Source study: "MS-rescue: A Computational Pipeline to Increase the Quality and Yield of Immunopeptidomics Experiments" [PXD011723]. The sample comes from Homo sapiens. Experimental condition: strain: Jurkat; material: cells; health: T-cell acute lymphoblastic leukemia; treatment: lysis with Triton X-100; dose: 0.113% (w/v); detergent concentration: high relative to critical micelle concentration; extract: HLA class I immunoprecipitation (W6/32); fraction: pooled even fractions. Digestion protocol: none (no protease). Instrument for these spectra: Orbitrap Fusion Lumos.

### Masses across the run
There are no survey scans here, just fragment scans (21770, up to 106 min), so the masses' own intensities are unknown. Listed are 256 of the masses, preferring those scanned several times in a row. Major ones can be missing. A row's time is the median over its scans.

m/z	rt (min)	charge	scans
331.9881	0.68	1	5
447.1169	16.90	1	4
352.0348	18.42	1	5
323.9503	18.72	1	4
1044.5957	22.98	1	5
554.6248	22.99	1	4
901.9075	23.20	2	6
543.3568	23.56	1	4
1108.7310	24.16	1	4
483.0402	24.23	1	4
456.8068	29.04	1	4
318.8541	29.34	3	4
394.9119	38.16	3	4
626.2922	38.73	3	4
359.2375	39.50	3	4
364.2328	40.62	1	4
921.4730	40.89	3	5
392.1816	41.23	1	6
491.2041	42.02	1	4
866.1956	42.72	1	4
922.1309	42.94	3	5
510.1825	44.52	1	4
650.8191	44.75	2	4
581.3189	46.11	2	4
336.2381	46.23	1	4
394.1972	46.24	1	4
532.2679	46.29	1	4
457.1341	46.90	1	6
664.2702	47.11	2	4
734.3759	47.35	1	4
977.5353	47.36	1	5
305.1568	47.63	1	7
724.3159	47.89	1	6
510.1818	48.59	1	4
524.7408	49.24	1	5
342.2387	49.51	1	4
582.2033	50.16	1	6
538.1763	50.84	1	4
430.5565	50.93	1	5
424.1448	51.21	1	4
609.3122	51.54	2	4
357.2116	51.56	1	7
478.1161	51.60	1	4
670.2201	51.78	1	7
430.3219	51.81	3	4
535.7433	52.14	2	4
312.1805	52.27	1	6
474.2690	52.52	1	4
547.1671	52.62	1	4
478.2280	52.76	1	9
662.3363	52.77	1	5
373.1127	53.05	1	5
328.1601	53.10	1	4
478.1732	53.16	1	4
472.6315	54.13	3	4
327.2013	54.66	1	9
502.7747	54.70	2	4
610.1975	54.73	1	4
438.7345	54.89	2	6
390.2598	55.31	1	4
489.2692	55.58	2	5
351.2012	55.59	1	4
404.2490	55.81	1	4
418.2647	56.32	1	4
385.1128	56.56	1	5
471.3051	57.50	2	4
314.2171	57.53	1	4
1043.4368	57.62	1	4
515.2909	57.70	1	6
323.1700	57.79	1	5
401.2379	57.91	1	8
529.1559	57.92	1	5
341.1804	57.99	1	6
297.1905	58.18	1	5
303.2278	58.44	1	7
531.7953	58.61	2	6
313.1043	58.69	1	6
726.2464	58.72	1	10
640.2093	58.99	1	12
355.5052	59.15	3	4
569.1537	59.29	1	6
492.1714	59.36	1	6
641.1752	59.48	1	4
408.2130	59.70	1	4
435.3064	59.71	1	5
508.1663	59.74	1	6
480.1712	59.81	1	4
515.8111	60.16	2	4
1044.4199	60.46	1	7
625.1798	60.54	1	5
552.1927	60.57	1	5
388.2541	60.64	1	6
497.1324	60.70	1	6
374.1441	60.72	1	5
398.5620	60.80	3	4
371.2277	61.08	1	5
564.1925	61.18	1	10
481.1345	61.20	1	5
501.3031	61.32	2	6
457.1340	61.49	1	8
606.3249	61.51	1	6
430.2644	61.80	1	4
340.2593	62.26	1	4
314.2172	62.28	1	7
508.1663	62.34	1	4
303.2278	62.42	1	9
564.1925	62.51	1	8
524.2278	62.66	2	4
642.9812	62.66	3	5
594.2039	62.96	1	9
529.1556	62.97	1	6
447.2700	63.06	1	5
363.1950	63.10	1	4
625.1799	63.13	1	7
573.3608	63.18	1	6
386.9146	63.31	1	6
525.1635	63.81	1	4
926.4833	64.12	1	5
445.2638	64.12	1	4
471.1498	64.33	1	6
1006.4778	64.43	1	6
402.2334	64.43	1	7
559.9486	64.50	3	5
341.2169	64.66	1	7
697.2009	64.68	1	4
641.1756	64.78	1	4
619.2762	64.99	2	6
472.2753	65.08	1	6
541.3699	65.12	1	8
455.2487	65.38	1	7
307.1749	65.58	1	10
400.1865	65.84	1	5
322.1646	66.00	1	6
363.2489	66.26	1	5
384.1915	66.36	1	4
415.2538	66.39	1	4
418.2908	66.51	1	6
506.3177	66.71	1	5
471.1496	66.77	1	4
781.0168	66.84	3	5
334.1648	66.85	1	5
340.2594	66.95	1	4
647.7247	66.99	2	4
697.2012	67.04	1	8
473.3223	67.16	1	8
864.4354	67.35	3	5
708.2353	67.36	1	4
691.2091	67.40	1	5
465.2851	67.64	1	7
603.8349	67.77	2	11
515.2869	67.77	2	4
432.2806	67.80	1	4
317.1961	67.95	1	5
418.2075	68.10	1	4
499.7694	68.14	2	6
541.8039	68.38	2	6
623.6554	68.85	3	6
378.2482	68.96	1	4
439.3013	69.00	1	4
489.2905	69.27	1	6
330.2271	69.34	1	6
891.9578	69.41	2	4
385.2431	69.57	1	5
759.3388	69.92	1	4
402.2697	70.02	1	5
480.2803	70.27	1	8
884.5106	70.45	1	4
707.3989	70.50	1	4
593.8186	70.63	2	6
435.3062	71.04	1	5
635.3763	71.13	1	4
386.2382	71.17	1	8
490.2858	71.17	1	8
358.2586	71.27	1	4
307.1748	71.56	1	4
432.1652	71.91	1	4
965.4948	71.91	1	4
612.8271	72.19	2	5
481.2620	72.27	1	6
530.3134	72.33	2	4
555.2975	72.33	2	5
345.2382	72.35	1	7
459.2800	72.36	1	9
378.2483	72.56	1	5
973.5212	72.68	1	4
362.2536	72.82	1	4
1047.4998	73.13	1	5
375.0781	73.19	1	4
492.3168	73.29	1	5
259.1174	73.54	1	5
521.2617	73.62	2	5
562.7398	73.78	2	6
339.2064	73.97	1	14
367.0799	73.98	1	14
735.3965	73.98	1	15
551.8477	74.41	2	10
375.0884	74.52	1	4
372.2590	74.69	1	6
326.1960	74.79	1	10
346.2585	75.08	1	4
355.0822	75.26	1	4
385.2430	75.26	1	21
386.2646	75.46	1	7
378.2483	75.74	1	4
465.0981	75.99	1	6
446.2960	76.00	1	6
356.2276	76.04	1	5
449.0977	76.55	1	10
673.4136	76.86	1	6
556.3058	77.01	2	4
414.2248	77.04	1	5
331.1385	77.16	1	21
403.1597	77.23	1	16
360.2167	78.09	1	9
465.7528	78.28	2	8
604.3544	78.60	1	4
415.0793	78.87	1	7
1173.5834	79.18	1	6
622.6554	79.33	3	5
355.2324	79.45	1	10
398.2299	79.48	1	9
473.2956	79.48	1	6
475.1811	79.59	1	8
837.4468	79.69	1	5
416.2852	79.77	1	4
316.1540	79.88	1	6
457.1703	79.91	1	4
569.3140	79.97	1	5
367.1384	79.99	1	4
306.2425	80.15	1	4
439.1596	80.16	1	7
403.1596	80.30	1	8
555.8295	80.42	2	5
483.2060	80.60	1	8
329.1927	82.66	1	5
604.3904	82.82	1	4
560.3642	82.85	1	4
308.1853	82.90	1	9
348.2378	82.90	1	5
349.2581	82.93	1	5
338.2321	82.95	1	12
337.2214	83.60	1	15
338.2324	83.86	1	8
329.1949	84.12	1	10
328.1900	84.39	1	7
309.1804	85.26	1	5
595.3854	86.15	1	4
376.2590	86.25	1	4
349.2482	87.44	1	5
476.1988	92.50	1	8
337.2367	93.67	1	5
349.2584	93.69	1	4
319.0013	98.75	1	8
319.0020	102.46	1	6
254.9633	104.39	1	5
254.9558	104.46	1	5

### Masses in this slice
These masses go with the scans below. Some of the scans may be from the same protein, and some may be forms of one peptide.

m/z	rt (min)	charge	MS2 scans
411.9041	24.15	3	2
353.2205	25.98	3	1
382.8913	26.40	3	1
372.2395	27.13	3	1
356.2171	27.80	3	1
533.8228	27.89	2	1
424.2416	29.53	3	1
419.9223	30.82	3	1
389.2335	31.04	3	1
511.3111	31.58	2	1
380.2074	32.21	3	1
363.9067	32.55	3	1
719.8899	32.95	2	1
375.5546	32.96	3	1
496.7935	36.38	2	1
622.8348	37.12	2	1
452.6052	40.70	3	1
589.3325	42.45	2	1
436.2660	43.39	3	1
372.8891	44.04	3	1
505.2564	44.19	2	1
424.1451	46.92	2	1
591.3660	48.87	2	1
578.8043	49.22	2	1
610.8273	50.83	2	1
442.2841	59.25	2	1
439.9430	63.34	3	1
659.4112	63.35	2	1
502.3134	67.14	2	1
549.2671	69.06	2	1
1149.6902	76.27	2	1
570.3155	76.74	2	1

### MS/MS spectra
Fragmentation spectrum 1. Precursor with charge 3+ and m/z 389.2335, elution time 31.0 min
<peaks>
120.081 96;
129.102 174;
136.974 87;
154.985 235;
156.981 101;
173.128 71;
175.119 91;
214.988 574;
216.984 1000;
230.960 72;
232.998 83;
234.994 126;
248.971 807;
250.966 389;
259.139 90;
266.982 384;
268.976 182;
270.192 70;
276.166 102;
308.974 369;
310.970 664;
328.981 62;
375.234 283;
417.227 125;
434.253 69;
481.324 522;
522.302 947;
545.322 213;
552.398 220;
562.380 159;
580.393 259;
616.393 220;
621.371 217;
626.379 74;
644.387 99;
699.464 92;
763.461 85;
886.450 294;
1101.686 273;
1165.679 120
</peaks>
Assignment: RLM[Oxidation]KVFVTR
ID confidence: 0.99
Protein: Glyoxylate reductase/hydroxypyruvate reductase (GRHPR, Q9UBQ7)
Annotation: 175.12 y1, 276.17 y2, 375.23 y3, 522.30 y4, 621.37 y5, 270.19 b2, 417.23 b3, 545.32 b4, 644.39 b5, 259.14 y2-NH3, 481.32 b4-CH4SO, 580.39 b5-CH4SO, 626.38 b5-H2O, 616.39 a5, 1165.68 precursor, 120.08 F immonium

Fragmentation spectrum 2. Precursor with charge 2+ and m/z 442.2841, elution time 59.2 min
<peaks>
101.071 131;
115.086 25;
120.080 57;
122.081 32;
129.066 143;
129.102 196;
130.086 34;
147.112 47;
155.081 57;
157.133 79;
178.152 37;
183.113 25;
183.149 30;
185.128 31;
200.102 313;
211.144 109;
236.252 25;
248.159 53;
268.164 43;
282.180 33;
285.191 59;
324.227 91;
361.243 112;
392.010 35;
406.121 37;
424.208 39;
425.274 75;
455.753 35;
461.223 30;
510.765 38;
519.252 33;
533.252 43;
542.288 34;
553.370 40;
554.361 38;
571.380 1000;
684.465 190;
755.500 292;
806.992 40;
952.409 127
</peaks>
Assignment: GAALPLLTK
ID confidence: 0.99
Protein: Myb-binding protein 1A (MYBBP1A, Q9BQG0)
Annotation: 147.11 y1, 248.16 y2, 361.24 y3, 571.38 y5, 684.47 y6, 755.50 y7, 129.07 b2, 200.10 b3, 129.10 y1-H2O, 130.09 y1-NH3, 553.37 y5-H2O, 101.07 a2, 157.13 internal AL-CO, 183.15 internal LP-CO, 185.13 internal AL, 211.14 internal LP, 282.18 internal ALP, 324.23 internal LPL, 425.27 internal PLLT

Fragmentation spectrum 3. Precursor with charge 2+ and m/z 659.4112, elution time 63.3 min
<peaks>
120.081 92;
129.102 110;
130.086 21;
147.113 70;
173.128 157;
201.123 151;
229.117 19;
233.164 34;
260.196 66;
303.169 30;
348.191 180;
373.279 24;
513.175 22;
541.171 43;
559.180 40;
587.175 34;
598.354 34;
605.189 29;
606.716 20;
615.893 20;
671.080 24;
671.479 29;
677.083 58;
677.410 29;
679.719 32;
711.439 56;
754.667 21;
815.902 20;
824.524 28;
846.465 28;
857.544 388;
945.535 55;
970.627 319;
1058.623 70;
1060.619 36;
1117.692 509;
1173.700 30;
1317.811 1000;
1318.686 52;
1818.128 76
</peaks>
Assignment: SLFIGEKAVLLK
ID confidence: 0.99
Protein: RNA-binding protein 34 (RBM34, P42696)
Annotation: 147.11 y1, 260.20 y2, 373.28 y3, 671.48 y6, 857.54 y8, 970.63 y9, 1117.69 y10, 615.89 y11++, 201.12 b2, 348.19 b3, 846.47 b8, 945.54 b9, 1058.62 b10, 129.10 y1-H2O, 130.09 y1-NH3, 173.13 a2, 1317.81 precursor, 120.08 F immonium

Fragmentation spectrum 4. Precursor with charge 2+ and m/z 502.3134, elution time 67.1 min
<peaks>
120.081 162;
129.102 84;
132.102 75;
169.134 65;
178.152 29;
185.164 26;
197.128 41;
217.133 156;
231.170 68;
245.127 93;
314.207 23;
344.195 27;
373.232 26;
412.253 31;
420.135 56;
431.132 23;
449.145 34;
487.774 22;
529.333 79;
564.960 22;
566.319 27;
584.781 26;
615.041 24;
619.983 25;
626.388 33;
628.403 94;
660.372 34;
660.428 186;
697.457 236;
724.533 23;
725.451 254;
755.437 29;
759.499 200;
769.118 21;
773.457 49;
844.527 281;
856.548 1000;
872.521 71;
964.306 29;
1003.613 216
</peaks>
Assignment: FPVSKTLVL
ID confidence: 0.99
Protein: Telomere-associated protein RIF1 (RIF1, Q5UIP0)
Annotation: 132.10 y1, 231.17 y2, 660.43 y6, 759.50 y7, 856.55 y8, 245.13 b2, 344.20 b3, 660.37 b6, 773.46 b7, 872.52 b8, 755.44 b7-H2O, 217.13 a2, 844.53 a8, 1003.61 precursor, 169.13 internal PV-CO, 197.13 internal PV, 314.21 internal TLV, 412.25 internal PVSK, 626.39 internal PVSKTL, 120.08 F immonium

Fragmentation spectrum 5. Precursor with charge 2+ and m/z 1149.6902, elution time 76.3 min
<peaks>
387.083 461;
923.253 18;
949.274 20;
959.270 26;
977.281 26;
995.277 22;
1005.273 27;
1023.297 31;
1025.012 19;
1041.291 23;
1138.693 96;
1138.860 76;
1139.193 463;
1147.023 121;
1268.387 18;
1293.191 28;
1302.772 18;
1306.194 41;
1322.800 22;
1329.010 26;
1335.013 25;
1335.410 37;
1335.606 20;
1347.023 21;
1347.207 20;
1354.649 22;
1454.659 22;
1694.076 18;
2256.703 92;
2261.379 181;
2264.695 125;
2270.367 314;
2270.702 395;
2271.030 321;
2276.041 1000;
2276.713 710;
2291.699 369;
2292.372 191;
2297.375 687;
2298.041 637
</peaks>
Assignment: no reliable match

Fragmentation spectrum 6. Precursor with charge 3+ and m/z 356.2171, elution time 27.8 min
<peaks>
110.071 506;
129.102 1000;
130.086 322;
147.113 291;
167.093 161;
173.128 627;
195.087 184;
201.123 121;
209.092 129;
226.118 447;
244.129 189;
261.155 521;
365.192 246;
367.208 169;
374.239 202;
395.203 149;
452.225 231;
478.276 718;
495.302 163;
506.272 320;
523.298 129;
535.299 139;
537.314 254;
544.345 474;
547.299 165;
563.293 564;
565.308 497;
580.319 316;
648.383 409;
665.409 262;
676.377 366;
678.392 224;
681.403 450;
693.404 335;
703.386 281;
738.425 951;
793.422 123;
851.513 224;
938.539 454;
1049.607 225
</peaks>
Assignment: KSLGHGLINK
ID confidence: 0.99
Protein: WD repeat-containing protein 36 (WDR36, Q8NI36)
Annotation: 147.11 y1, 261.16 y2, 374.24 y3, 544.35 y5, 681.40 y6, 738.43 y7, 851.51 y8, 938.54 y9, 523.30 b5, 580.32 b6, 693.40 b7, 129.10 y1-H2O, 130.09 y1-NH3, 244.13 y2-NH3, 506.27 b5-NH3, 563.29 b6-NH3, 676.38 b7-NH3, 495.30 a5, 665.41 a7, 167.09 internal GH-CO, 173.13 internal SL-CO, 195.09 internal GH, 201.12 internal SL, 365.19 internal LGHG, 395.20 internal SLGH, 110.07 H immonium

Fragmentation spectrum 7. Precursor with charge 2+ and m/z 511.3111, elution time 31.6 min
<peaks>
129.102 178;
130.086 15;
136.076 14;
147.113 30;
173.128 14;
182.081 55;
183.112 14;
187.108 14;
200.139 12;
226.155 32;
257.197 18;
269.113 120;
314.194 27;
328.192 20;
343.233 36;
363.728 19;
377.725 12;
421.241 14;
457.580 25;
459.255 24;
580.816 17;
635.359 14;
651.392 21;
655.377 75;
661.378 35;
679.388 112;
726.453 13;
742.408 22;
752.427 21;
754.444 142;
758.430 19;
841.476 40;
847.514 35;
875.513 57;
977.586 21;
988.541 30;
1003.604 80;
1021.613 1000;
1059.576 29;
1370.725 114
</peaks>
Assignment: RIPGPGTPVK
ID confidence: 0.90
Protein: Signaling threshold-regulating transmembrane adapter 1 (SIT1, Q9Y3P8)
Annotation: 147.11 y1, 343.23 y3, 655.38 y7, 328.19 y7++, 752.43 y8, 679.39 b7, 875.51 b9, 129.10 y1-H2O, 130.09 y1-NH3, 661.38 b7-H2O, 758.43 b8-H2O, 651.39 a7, 847.51 a9, 1021.61 precursor

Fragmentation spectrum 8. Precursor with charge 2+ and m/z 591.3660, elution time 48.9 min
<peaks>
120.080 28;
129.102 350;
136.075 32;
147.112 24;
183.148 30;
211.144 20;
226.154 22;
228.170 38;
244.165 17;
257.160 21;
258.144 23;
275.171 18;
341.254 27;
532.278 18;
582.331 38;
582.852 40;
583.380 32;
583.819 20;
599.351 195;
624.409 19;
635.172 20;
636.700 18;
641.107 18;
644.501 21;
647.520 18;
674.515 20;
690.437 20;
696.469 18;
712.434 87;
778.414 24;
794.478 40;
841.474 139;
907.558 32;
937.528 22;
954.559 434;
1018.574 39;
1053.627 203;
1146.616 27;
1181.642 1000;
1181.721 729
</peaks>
Assignment: KVIELPNIQK
ID confidence: 0.99
Protein: Ubiquitin carboxyl-terminal hydrolase 11 (USP11, P51784)
Annotation: 147.11 y1, 275.17 y2, 599.35 y5, 712.43 y6, 841.47 y7, 954.56 y8, 1053.63 y9, 228.17 b2, 341.25 b3, 583.38 b5, 794.48 b7, 907.56 b8, 129.10 y1-H2O, 257.16 y2-H2O, 258.14 y2-NH3, 937.53 y8-NH3, 211.14 b2-NH3, 582.85 precursor-NH3++, 1181.72 precursor

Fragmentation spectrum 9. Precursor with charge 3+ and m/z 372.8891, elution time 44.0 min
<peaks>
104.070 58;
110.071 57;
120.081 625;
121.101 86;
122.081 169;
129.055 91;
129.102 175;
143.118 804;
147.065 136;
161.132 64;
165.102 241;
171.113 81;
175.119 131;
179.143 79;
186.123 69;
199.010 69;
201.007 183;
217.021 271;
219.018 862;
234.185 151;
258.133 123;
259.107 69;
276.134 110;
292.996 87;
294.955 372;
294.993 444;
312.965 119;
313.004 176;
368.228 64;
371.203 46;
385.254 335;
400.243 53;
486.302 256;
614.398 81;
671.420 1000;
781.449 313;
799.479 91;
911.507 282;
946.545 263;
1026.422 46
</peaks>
Assignment: GLFQGKTPLR
ID confidence: 0.99
Protein: Targeting protein for Xklp2 (TPX2, Q9ULW0)
Annotation: 175.12 y1, 385.25 y3, 486.30 y4, 614.40 y5, 671.42 y6, 799.48 y7, 400.24 y7++, 946.55 y8, 171.11 b2, 368.23 y3-NH3, 143.12 a2, 186.12 internal GK, 276.13 internal FQ, 120.08 F immonium

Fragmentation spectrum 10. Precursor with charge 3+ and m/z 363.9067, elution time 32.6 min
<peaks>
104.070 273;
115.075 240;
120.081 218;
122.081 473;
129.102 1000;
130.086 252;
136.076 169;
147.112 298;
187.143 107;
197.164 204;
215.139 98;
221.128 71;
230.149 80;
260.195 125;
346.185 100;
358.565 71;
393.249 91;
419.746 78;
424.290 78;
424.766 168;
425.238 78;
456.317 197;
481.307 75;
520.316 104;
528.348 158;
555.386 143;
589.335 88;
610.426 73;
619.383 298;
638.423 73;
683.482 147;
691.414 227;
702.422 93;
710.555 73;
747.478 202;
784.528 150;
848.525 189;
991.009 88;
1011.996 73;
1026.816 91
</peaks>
Assignment: KITKVM[Oxidation]LLK
ID confidence: 0.99
Protein: Histone-lysine N-methyltransferase 2D (KMT2D, O14686)
Annotation: 147.11 y1, 260.20 y2, 187.14 y3++, 520.32 y4, 619.38 y5, 747.48 y6, 848.53 y7, 424.77 y7++, 481.31 y8++, 129.10 y1-H2O, 130.09 y1-NH3, 456.32 y4-CH4SO, 555.39 y5-CH4SO, 683.48 y6-CH4SO, 784.53 y7-CH4SO

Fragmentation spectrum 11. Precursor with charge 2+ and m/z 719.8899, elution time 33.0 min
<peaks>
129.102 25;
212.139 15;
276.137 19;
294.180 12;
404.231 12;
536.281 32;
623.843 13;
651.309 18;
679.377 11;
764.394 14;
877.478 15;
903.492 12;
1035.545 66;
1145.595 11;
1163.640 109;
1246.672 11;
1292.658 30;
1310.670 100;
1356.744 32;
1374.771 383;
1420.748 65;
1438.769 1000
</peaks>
Assignment: KM[Oxidation]KGTLIDNQFK
ID confidence: 0.99
Protein: STING ER exit protein (STEEP1, Q9H5V9)
Annotation: 294.18 y2, 536.28 y4, 651.31 y5, 764.39 y6, 877.48 y7, 1035.55 y9, 1163.64 y10, 1310.67 y11, 276.14 b2, 404.23 b3, 903.49 b8, 1145.60 b10, 1292.66 b11, 129.10 y1-H2O, 1246.67 y11-CH4SO, 212.14 b2-CH4SO, 1438.77 precursor

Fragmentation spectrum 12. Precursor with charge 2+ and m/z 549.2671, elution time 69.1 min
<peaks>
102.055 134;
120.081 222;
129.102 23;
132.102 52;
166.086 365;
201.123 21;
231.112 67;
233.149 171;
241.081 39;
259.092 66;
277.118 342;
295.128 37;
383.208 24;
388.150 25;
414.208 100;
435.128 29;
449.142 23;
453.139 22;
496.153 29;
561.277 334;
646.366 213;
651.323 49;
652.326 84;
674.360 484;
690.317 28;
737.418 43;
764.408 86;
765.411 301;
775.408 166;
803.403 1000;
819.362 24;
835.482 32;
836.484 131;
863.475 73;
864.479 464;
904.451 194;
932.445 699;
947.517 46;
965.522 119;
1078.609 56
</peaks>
Assignment: ARADFIEEF
ID confidence: 0.98
Protein: Transcriptional adapter 2-alpha (TADA2A, O75478)
Annotation: 166.09 y1, 295.13 y2, 414.21 b4, 561.28 b5, 674.36 b6, 803.40 b7, 932.45 b8, 277.12 y2-H2O, 646.37 a6, 775.41 a7, 904.45 a8, 241.08 internal EE-H2O, 259.09 internal EE, 102.06 E immonium, 120.08 F immonium

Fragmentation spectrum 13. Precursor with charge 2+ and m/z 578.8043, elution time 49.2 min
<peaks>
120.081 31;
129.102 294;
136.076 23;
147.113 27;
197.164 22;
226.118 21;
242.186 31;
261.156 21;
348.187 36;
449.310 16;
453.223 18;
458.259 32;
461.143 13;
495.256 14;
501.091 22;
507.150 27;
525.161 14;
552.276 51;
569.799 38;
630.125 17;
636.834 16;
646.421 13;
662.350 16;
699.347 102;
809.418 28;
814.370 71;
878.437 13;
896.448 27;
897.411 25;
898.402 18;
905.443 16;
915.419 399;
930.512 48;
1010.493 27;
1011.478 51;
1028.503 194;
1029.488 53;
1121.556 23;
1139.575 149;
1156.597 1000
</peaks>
Assignment: KLTDFGFSNK
ID confidence: 0.99
Protein: SNF-related serine/threonine-protein kinase (SNRK, Q9NRH2)
Annotation: 147.11 y1, 261.16 y2, 348.19 y3, 495.26 y4, 552.28 y5, 699.35 y6, 814.37 y7, 915.42 y8, 1028.50 y9, 242.19 b2, 458.26 b4, 662.35 b6, 809.42 b7, 896.45 b8, 1010.49 b9, 129.10 y1-H2O, 897.41 y8-H2O, 1011.48 y9-NH3, 878.44 b8-H2O, 569.80 precursor-H2O++, 1156.60 precursor, 120.08 F immonium

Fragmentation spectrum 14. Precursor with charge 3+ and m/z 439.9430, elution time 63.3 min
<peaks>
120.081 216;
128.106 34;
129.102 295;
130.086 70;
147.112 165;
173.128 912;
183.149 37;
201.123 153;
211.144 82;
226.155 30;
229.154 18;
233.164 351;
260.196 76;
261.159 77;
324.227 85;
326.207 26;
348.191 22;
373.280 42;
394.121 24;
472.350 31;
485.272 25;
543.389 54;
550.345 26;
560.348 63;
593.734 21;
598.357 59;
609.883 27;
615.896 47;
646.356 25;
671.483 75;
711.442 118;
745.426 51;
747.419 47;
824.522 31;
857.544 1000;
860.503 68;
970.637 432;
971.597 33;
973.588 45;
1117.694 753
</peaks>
Same neutral mass as scan 3, at another charge and at about the same time. Recurring here: that scan's y1, y2, y3, y6, y8, y9, y10 and y11++.
Assignment: SLFIGEKAVLLK
ID confidence: 0.99
Protein: RNA-binding protein 34 (RBM34, P42696)
Annotation: 147.11 y1, 260.20 y2, 373.28 y3, 472.35 y4, 543.39 y5, 671.48 y6, 857.54 y8, 970.64 y9, 1117.69 y10, 615.90 y11++, 201.12 b2, 348.19 b3, 129.10 y1-H2O, 130.09 y1-NH3, 550.35 y10-H2O++, 173.13 a2, 233.16 internal LF-CO, 261.16 internal LF, 120.08 F immonium

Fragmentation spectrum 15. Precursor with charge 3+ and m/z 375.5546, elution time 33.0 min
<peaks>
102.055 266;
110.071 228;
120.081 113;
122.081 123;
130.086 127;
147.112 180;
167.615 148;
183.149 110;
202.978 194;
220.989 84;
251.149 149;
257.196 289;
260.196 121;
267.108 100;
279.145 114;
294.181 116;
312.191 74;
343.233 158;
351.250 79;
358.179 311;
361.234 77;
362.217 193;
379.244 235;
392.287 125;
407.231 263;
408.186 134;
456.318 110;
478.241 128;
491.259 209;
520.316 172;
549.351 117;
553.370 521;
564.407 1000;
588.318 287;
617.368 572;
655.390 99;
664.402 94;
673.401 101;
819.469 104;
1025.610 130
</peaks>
Assignment: KIHEPIM[Oxidation]LK
ID confidence: 0.99
Protein: Eukaryotic translation initiation factor 3 subunit A (EIF3A, Q14152)
Annotation: 147.11 y1, 260.20 y2, 407.23 y3, 520.32 y4, 617.37 y5, 379.24 b3, 130.09 y1-NH3, 343.23 y3-CH4SO, 456.32 y4-CH4SO, 553.37 y5-CH4SO, 819.47 y7-CH4SO, 361.23 b3-H2O, 362.22 b3-NH3, 491.26 b4-NH3, 588.32 b5-NH3, 351.25 a3, 358.18 internal PIM[Oxidation], 102.06 E immonium, 110.07 H immonium

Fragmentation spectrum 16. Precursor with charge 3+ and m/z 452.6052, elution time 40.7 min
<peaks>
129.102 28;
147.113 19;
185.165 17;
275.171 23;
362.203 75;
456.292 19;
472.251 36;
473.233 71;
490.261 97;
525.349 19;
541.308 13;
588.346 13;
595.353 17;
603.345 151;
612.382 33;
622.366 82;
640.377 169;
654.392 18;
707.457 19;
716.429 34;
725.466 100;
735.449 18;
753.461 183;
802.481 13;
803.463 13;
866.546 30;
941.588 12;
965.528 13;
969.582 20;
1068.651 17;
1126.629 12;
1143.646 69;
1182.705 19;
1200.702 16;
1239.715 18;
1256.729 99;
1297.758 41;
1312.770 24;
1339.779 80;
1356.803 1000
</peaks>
Assignment: VIRSPSLLQSGAK
ID confidence: 0.99
Protein: Myb-binding protein 1A (MYBBP1A, Q9BQG0)
Annotation: 147.11 y1, 275.17 y3, 362.20 y4, 490.26 y5, 603.35 y6, 716.43 y7, 803.46 y8, 1143.65 y11, 1256.73 y12, 456.29 b4, 640.38 b6, 753.46 b7, 866.55 b8, 129.10 y1-H2O, 472.25 y5-H2O, 473.23 y5-NH3, 1126.63 y11-NH3, 1239.72 y12-NH3, 622.37 b6-H2O, 735.45 b7-H2O, 185.17 a2, 612.38 a6, 725.47 a7
Looks chimeric with: RLRELTSIVNR, charge 3, m/z 452.94; its peaks: 588.35 y5, 802.48 y7, 969.58 b8, 1068.65 b9, 1200.70 y10

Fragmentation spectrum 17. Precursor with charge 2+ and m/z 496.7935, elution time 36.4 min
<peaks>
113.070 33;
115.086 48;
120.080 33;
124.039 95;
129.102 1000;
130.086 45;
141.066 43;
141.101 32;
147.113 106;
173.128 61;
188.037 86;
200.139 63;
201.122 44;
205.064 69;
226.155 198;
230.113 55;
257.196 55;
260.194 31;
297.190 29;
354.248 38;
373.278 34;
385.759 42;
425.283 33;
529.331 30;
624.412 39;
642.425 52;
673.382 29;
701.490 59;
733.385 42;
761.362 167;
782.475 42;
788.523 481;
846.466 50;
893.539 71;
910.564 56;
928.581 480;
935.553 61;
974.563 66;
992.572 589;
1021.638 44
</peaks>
Assignment: GM[Oxidation]SSLKLLK
ID confidence: 0.99
Protein: Leukocyte surface antigen CD53 (CD53, P19397)
Annotation: 147.11 y1, 260.19 y2, 373.28 y3, 701.49 y6, 788.52 y7, 935.55 y8, 205.06 b2, 733.39 b7, 846.47 b8, 129.10 y1-H2O, 130.09 y1-NH3, 385.76 y7-H2O++, 141.07 b2-CH4SO, 782.48 b8-CH4SO, 992.57 precursor

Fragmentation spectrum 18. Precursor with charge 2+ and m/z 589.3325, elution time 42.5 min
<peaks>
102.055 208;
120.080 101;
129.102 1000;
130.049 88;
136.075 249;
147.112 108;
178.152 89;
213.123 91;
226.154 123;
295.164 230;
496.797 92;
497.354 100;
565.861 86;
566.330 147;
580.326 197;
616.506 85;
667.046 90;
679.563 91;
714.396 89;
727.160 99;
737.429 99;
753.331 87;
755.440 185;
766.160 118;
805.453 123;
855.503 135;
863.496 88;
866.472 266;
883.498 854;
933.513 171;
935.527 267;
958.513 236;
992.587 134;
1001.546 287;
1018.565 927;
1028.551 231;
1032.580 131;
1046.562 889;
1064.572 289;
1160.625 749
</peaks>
Assignment: IRVKEEQYL
ID confidence: 0.99
Protein: Mitotic deacetylase-associated SANT domain protein (MIDEAS, Q6PJG2)
Annotation: 295.16 y2, 1064.57 y8, 497.35 b4, 755.44 b6, 883.50 b7, 1046.56 b8, 737.43 b6-H2O, 866.47 b7-NH3, 1028.55 b8-H2O, 855.50 a7, 1018.57 a8, 580.33 precursor-H2O++, 102.06 E immonium, 136.08 Y immonium

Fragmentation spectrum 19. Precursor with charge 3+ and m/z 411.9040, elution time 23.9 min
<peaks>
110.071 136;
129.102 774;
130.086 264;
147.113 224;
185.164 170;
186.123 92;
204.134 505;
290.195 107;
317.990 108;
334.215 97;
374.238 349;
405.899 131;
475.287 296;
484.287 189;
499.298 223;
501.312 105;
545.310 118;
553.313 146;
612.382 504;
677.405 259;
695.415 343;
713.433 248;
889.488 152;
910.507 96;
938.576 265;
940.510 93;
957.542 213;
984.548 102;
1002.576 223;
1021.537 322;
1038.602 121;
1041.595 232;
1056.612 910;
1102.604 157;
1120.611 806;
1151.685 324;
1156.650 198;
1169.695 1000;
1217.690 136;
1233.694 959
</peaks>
Assignment: IVRDKM[Oxidation]TGIGK
ID confidence: 0.99
Protein: RNA-binding protein 34 (RBM34, P42696)
Annotation: 147.11 y1, 204.13 y2, 374.24 y4, 475.29 y5, 1021.54 y9, 1120.61 y10, 484.29 b4, 612.38 b5, 129.10 y1-H2O, 130.09 y1-NH3, 186.12 y2-H2O, 957.54 y9-CH4SO, 1056.61 y10-CH4SO, 1102.60 y10-H2O, 695.42 b6-CH4SO, 185.16 a2, 405.90 precursor-H2O+++, 1233.69 precursor, 499.30 internal VRDK

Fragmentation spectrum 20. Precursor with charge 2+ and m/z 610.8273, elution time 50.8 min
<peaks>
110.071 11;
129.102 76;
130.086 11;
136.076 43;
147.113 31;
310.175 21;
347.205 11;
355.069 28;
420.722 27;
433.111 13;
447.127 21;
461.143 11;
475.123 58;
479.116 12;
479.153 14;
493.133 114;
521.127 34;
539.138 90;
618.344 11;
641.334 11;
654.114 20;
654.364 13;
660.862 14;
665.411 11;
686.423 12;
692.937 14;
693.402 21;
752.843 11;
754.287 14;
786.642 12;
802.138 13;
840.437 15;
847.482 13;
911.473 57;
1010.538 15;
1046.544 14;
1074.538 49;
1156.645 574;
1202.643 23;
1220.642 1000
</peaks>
Assignment: [Gln->pyro-Glu]-QLRAQIM[Oxidation]AYK
ID confidence: 0.90
Protein: SWI/SNF-related matrix-associated actin-dependent regulator of chromatin subfamily A member 4 (SMARCA4, P51532)
Annotation: 147.11 y1, 310.18 y2, 641.33 y5, 693.40 b6, 347.21 b6++, 840.44 b7, 420.72 b7++, 911.47 b8, 1074.54 b9, 129.10 y1-H2O, 130.09 y1-NH3, 1010.54 b9-CH4SO, 665.41 a6, 1046.54 a9, 1220.64 precursor, 136.08 Y immonium

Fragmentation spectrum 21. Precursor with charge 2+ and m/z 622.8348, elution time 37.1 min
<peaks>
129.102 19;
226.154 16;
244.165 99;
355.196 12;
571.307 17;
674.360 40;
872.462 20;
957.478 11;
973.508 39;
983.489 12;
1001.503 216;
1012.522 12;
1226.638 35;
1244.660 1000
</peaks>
Assignment: RIFQEPTEPK
ID confidence: 0.90
Protein: Ribonucleoside-diphosphate reductase subunit M2 (RRM2, P31350)
Annotation: 244.17 y2, 571.31 y5, 674.36 b5, 872.46 b7, 1001.50 b8, 129.10 y1-H2O, 226.15 y2-H2O, 355.20 y3-H2O, 983.49 b8-H2O, 973.51 a8, 1244.66 precursor

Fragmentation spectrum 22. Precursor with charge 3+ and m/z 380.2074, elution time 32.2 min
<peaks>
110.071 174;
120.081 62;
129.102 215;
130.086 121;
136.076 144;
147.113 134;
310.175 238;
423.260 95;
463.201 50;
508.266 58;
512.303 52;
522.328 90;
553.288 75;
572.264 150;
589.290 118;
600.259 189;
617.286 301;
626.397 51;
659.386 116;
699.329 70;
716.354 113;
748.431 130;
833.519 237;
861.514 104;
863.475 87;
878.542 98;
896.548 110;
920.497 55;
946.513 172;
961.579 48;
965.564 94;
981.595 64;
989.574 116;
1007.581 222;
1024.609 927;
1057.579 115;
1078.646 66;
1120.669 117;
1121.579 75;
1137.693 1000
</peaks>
Assignment: KM[Oxidation]GFHVIYK
ID confidence: 0.99
Protein: Histone-lysine N-methyltransferase SETDB1 (SETDB1, Q15047)
Annotation: 147.11 y1, 310.18 y2, 423.26 y3, 522.33 y4, 659.39 y5, 863.48 y7, 617.29 b5, 716.35 b6, 129.10 y1-H2O, 130.09 y1-NH3, 946.51 y8-CH4SO, 463.20 b4-NH3, 553.29 b5-CH4SO, 600.26 b5-NH3, 699.33 b6-NH3, 589.29 a5, 110.07 H immonium, 120.08 F immonium, 136.08 Y immonium

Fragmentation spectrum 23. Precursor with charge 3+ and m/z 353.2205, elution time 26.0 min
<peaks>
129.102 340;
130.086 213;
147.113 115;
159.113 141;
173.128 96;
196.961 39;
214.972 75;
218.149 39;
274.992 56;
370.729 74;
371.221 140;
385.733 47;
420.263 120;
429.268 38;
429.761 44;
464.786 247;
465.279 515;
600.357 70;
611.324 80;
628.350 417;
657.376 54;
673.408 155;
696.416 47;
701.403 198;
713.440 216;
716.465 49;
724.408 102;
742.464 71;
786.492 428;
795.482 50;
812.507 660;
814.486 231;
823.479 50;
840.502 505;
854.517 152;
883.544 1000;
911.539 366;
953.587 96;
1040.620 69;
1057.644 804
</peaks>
Assignment: SVRERLVAK
ID confidence: 0.98
Protein: Tetratricopeptide repeat protein 24 (TTC24, A2A3L6)
Annotation: 147.11 y1, 218.15 y2, 159.11 y3++, 628.35 b5, 371.22 b6++, 840.50 b7, 911.54 b8, 129.10 y1-H2O, 130.09 y1-NH3, 854.52 y7-NH3, 953.59 y8-NH3, 611.32 b5-NH3, 724.41 b6-NH3, 823.48 b7-NH3, 600.36 a5, 812.51 a7, 883.54 a8, 1057.64 precursor

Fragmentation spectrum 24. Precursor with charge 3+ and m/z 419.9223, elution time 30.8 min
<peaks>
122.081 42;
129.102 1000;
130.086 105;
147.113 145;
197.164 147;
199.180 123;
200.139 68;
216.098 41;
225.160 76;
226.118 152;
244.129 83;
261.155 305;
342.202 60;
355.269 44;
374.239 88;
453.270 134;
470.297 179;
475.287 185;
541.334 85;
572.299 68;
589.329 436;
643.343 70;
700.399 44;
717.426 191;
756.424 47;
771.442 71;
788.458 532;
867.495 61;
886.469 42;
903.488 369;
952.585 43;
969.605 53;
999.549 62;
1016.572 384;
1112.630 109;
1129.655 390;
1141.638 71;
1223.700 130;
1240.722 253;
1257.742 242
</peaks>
Assignment: KLLDAKNTINK
ID confidence: 0.99
Protein: Tight junction-associated protein 1 (TJAP1, Q5JTD0)
Annotation: 147.11 y1, 261.16 y2, 374.24 y3, 475.29 y4, 589.33 y5, 717.43 y6, 788.46 y7, 903.49 y8, 1016.57 y9, 1129.66 y10, 355.27 b3, 470.30 b4, 541.33 b5, 129.10 y1-H2O, 130.09 y1-NH3, 244.13 y2-NH3, 572.30 y5-NH3, 700.40 y6-NH3, 771.44 y7-NH3, 886.47 y8-NH3, 999.55 y9-NH3, 1112.63 y10-NH3, 225.16 b2-NH3, 453.27 b4-NH3, 867.50 b8-NH3, 1257.74 precursor, 200.14 internal AK, 216.10 internal NT, 342.20 internal LLD

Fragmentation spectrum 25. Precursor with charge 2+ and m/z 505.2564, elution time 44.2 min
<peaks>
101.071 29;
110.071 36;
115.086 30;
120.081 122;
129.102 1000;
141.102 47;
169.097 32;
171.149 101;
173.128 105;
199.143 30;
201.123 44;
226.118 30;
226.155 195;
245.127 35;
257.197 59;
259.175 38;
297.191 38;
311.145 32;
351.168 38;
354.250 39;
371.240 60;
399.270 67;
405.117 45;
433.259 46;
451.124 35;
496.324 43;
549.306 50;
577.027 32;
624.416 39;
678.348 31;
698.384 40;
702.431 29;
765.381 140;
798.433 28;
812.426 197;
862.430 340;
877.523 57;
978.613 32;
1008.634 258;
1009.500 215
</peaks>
Assignment: FPSEVVGKM[Oxidation]
ID confidence: 0.99
Protein: Telomere-associated protein RIF1 (RIF1, Q5UIP0)
Annotation: 351.17 y3, 549.31 y5, 678.35 y6, 765.38 y7, 862.43 y8, 245.13 b2, 798.43 y8-CH4SO, 1009.50 precursor, 120.08 F immonium

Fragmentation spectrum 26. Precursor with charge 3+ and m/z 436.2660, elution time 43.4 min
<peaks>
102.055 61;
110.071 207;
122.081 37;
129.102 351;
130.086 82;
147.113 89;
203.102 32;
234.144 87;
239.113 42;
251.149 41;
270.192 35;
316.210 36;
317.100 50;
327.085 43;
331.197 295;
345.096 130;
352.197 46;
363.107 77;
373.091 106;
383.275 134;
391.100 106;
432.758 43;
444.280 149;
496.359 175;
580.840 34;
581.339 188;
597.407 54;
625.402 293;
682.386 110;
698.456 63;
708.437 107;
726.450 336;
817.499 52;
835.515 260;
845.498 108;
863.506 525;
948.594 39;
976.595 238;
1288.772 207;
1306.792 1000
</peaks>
Assignment: RLLLETHLPSK
ID confidence: 0.99
Protein: Nucleolar protein 56 (NOP56, O00567)
Annotation: 147.11 y1, 234.14 y2, 331.20 y3, 444.28 y4, 581.34 y5, 682.39 y6, 270.19 b2, 383.28 b3, 496.36 b4, 625.40 b5, 726.45 b6, 863.51 b7, 976.60 b8, 580.84 b10++, 129.10 y1-H2O, 130.09 y1-NH3, 708.44 b6-H2O, 845.50 b7-H2O, 597.41 a5, 698.46 a6, 835.52 a7, 948.59 a8, 239.11 internal TH, 251.15 internal HL, 352.20 internal THL, 102.06 E immonium, 110.07 H immonium

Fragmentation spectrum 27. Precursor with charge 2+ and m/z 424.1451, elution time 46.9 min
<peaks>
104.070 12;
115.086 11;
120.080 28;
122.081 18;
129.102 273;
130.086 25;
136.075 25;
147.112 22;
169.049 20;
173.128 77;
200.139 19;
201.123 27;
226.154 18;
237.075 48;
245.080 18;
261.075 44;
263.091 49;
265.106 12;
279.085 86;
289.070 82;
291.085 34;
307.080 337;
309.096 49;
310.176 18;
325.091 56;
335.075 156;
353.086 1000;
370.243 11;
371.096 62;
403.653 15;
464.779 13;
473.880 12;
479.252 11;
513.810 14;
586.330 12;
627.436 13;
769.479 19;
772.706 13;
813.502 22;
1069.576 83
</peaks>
Assignment: no confident match

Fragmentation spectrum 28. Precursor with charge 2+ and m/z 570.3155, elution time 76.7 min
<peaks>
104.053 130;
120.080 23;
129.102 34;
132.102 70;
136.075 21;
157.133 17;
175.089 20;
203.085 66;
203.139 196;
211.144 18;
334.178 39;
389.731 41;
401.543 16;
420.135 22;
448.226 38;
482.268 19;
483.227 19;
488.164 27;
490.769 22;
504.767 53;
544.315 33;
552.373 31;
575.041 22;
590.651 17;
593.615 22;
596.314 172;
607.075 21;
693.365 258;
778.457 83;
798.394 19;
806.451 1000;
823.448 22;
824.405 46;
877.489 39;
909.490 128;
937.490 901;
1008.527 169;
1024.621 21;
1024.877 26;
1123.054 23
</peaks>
Assignment: NPRDLPLMAL
ID confidence: 0.99
Protein: Thymidylate synthase (TYMS, P04818)
Annotation: 132.10 y1, 203.14 y2, 334.18 y3, 544.32 y5, 483.23 b4, 596.31 b5, 693.37 b6, 806.45 b7, 937.49 b8, 1008.53 b9, 504.77 b9++, 778.46 a7, 909.49 a8, 175.09 internal MA-CO, 203.09 internal MA, 211.14 internal LP, 482.27 internal PRDL, 104.05 M immonium

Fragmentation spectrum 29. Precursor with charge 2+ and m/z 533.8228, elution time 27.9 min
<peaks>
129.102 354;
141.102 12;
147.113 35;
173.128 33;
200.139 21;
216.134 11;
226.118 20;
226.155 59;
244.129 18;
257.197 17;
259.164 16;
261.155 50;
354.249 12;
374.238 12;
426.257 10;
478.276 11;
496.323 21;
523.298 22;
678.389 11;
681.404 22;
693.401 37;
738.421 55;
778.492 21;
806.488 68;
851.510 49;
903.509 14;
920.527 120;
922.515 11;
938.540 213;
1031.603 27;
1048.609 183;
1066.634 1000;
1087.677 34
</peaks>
Same neutral mass as scan 6, in a different charge state and at about the same time. The peaks in common include scan 6's b7, y1, y2, y3, y6, y7, y8 and y9.
Assignment: KSLGHGLINK
ID confidence: 0.99
Protein: WD repeat-containing protein 36 (WDR36, Q8NI36)
Annotation: 147.11 y1, 261.16 y2, 374.24 y3, 681.40 y6, 738.42 y7, 851.51 y8, 426.26 y8++, 938.54 y9, 216.13 b2, 523.30 b5, 693.40 b7, 806.49 b8, 920.53 b9, 129.10 y1-H2O, 244.13 y2-NH3, 903.51 b9-NH3, 778.49 a8, 1066.63 precursor

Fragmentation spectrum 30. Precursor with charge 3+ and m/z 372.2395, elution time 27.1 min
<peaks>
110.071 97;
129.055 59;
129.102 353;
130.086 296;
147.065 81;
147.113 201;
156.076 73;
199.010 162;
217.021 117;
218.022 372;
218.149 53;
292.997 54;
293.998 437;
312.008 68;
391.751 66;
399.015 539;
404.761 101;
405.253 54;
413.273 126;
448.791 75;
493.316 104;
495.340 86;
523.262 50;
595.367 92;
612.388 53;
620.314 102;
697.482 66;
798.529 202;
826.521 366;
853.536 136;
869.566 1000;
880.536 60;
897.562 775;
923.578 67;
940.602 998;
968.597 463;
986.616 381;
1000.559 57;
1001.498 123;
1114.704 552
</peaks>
Assignment: RVIRSITAAK
ID confidence: 0.90
Protein: Ribosome biogenesis protein BRX1 homolog (BRIX1, Q8TDN6)
Annotation: 147.11 y1, 218.15 y2, 612.39 b5, 826.52 b7, 897.56 b8, 968.60 b9, 129.10 y1-H2O, 130.09 y1-NH3, 595.37 b5-NH3, 404.76 b7-H2O++, 405.25 b7-NH3++, 880.54 b8-NH3, 798.53 a7, 869.57 a8, 940.60 a9, 1114.70 precursor

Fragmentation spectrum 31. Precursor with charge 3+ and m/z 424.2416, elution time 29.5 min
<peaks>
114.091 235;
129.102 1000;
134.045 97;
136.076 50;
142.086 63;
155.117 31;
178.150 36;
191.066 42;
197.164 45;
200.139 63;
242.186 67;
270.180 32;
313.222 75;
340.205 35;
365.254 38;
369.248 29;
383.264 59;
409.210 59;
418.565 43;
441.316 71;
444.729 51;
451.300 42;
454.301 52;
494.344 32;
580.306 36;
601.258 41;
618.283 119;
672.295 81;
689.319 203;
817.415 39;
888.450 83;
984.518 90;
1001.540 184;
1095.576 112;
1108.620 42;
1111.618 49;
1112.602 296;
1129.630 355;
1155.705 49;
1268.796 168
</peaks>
Assignment: [Acetyl]-VKLAKAGKNQGD
ID confidence: 0.99
Protein: Nucleolin (NCL, P19338)
Annotation: 134.05 y1, 191.07 y2, 618.28 y6, 689.32 y7, 817.42 y8, 409.21 y8++, 888.45 y9, 444.73 y9++, 1001.54 y10, 1129.63 y11, 142.09 b1, 270.18 b2, 383.26 b3, 454.30 b4, 601.26 y6-NH3, 672.30 y7-NH3, 984.52 y10-NH3, 1111.62 y11-H2O, 1112.60 y11-NH3, 365.25 b3-H2O, 114.09 a1, 242.19 a2, 418.57 precursor-NH3+++, 200.14 internal AK, 313.22 internal KLA, 441.32 internal KLAK

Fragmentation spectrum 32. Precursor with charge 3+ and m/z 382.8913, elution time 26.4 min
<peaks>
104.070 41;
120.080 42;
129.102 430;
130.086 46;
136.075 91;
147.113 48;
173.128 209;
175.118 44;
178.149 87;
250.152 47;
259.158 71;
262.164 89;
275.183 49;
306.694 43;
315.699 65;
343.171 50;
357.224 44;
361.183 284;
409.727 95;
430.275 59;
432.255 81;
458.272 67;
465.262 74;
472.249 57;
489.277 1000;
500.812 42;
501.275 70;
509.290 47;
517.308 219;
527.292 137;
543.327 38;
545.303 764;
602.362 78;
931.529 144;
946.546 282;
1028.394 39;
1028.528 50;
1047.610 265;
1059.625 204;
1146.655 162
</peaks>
Assignment: SLRTSIGERK
ID confidence: 0.99
Protein: HAUS augmin-like complex subunit 6 (HAUS6, Q7Z4H7)
Annotation: 147.11 y1, 432.26 y3, 489.28 y4, 602.36 y5, 946.55 y8, 1059.63 y9, 357.22 b3, 458.27 b4, 545.30 b5, 129.10 y1-H2O, 130.09 y1-NH3, 472.25 y4-NH3, 465.26 y8-NH3++, 527.29 b5-H2O, 173.13 a2, 430.28 a4, 517.31 a5, 1146.66 precursor, 343.17 internal GER

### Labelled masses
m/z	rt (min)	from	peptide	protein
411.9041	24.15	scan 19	IVRDKM[Oxidation]TGIGK	RBM34
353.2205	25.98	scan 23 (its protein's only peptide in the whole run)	SVRERLVAK	TTC24 (rests on one peptide)
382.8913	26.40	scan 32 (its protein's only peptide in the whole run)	SLRTSIGERK	HAUS6 (rests on one peptide)
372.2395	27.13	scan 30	RVIRSITAAK	BRIX1
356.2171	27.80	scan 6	KSLGHGLINK	WDR36
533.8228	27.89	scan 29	KSLGHGLINK	WDR36
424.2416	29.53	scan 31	[Acetyl]-VKLAKAGKNQGD	NCL
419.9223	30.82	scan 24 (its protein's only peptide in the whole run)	KLLDAKNTINK	TJAP1 (rests on one peptide)
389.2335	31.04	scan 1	RLM[Oxidation]KVFVTR	GRHPR
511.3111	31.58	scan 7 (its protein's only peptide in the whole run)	RIPGPGTPVK	SIT1 (rests on one peptide)
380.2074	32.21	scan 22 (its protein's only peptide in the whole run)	KM[Oxidation]GFHVIYK	SETDB1 (rests on one peptide)
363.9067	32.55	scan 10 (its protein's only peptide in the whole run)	KITKVM[Oxidation]LLK	KMT2D (rests on one peptide)
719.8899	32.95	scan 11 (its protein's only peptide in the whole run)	KM[Oxidation]KGTLIDNQFK	STEEP1 (rests on one peptide)
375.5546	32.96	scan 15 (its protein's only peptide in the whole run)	KIHEPIM[Oxidation]LK	EIF3A (rests on one peptide)
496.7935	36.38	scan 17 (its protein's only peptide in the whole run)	GM[Oxidation]SSLKLLK	CD53 (rests on one peptide)
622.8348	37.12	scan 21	RIFQEPTEPK	RRM2
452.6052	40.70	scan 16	VIRSPSLLQSGAK	MYBBP1A
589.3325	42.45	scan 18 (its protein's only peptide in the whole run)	IRVKEEQYL	MIDEAS (rests on one peptide)
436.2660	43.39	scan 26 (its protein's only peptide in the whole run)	RLLLETHLPSK	NOP56 (rests on one peptide)
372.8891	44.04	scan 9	GLFQGKTPLR	TPX2
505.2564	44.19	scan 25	FPSEVVGKM[Oxidation]	RIF1
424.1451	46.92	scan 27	unknown	-
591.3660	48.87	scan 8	KVIELPNIQK	USP11
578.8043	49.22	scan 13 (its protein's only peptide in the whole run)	KLTDFGFSNK	SNRK (rests on one peptide)
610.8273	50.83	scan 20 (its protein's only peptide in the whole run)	[Gln->pyro-Glu]-QLRAQIM[Oxidation]AYK	SMARCA4 (rests on one peptide)
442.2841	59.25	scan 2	GAALPLLTK	MYBBP1A
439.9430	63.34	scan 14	SLFIGEKAVLLK	RBM34
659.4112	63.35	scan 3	SLFIGEKAVLLK	RBM34
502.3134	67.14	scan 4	FPVSKTLVL	RIF1
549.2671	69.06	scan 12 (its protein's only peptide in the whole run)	ARADFIEEF	TADA2A (rests on one peptide)
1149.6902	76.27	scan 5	unknown	-
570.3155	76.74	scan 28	NPRDLPLMAL	TYMS

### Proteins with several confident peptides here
- Scans 2 and 16: 2 peptides of Myb-binding protein 1A (MYBBP1A, Q9BQG0). These scans cover residues 310-318 and 1305-1317 of its 1328 residues.
- Scans 3, 14 and 19: 2 peptides of RNA-binding protein 34 (RBM34, P42696). These scans cover residues 318-328 and 400-411 of its 430 residues.
- Scans 4 and 25: 2 peptides of Telomere-associated protein RIF1 (RIF1, Q5UIP0). These scans cover residues 128-136 and 543-551 of its 2472 residues.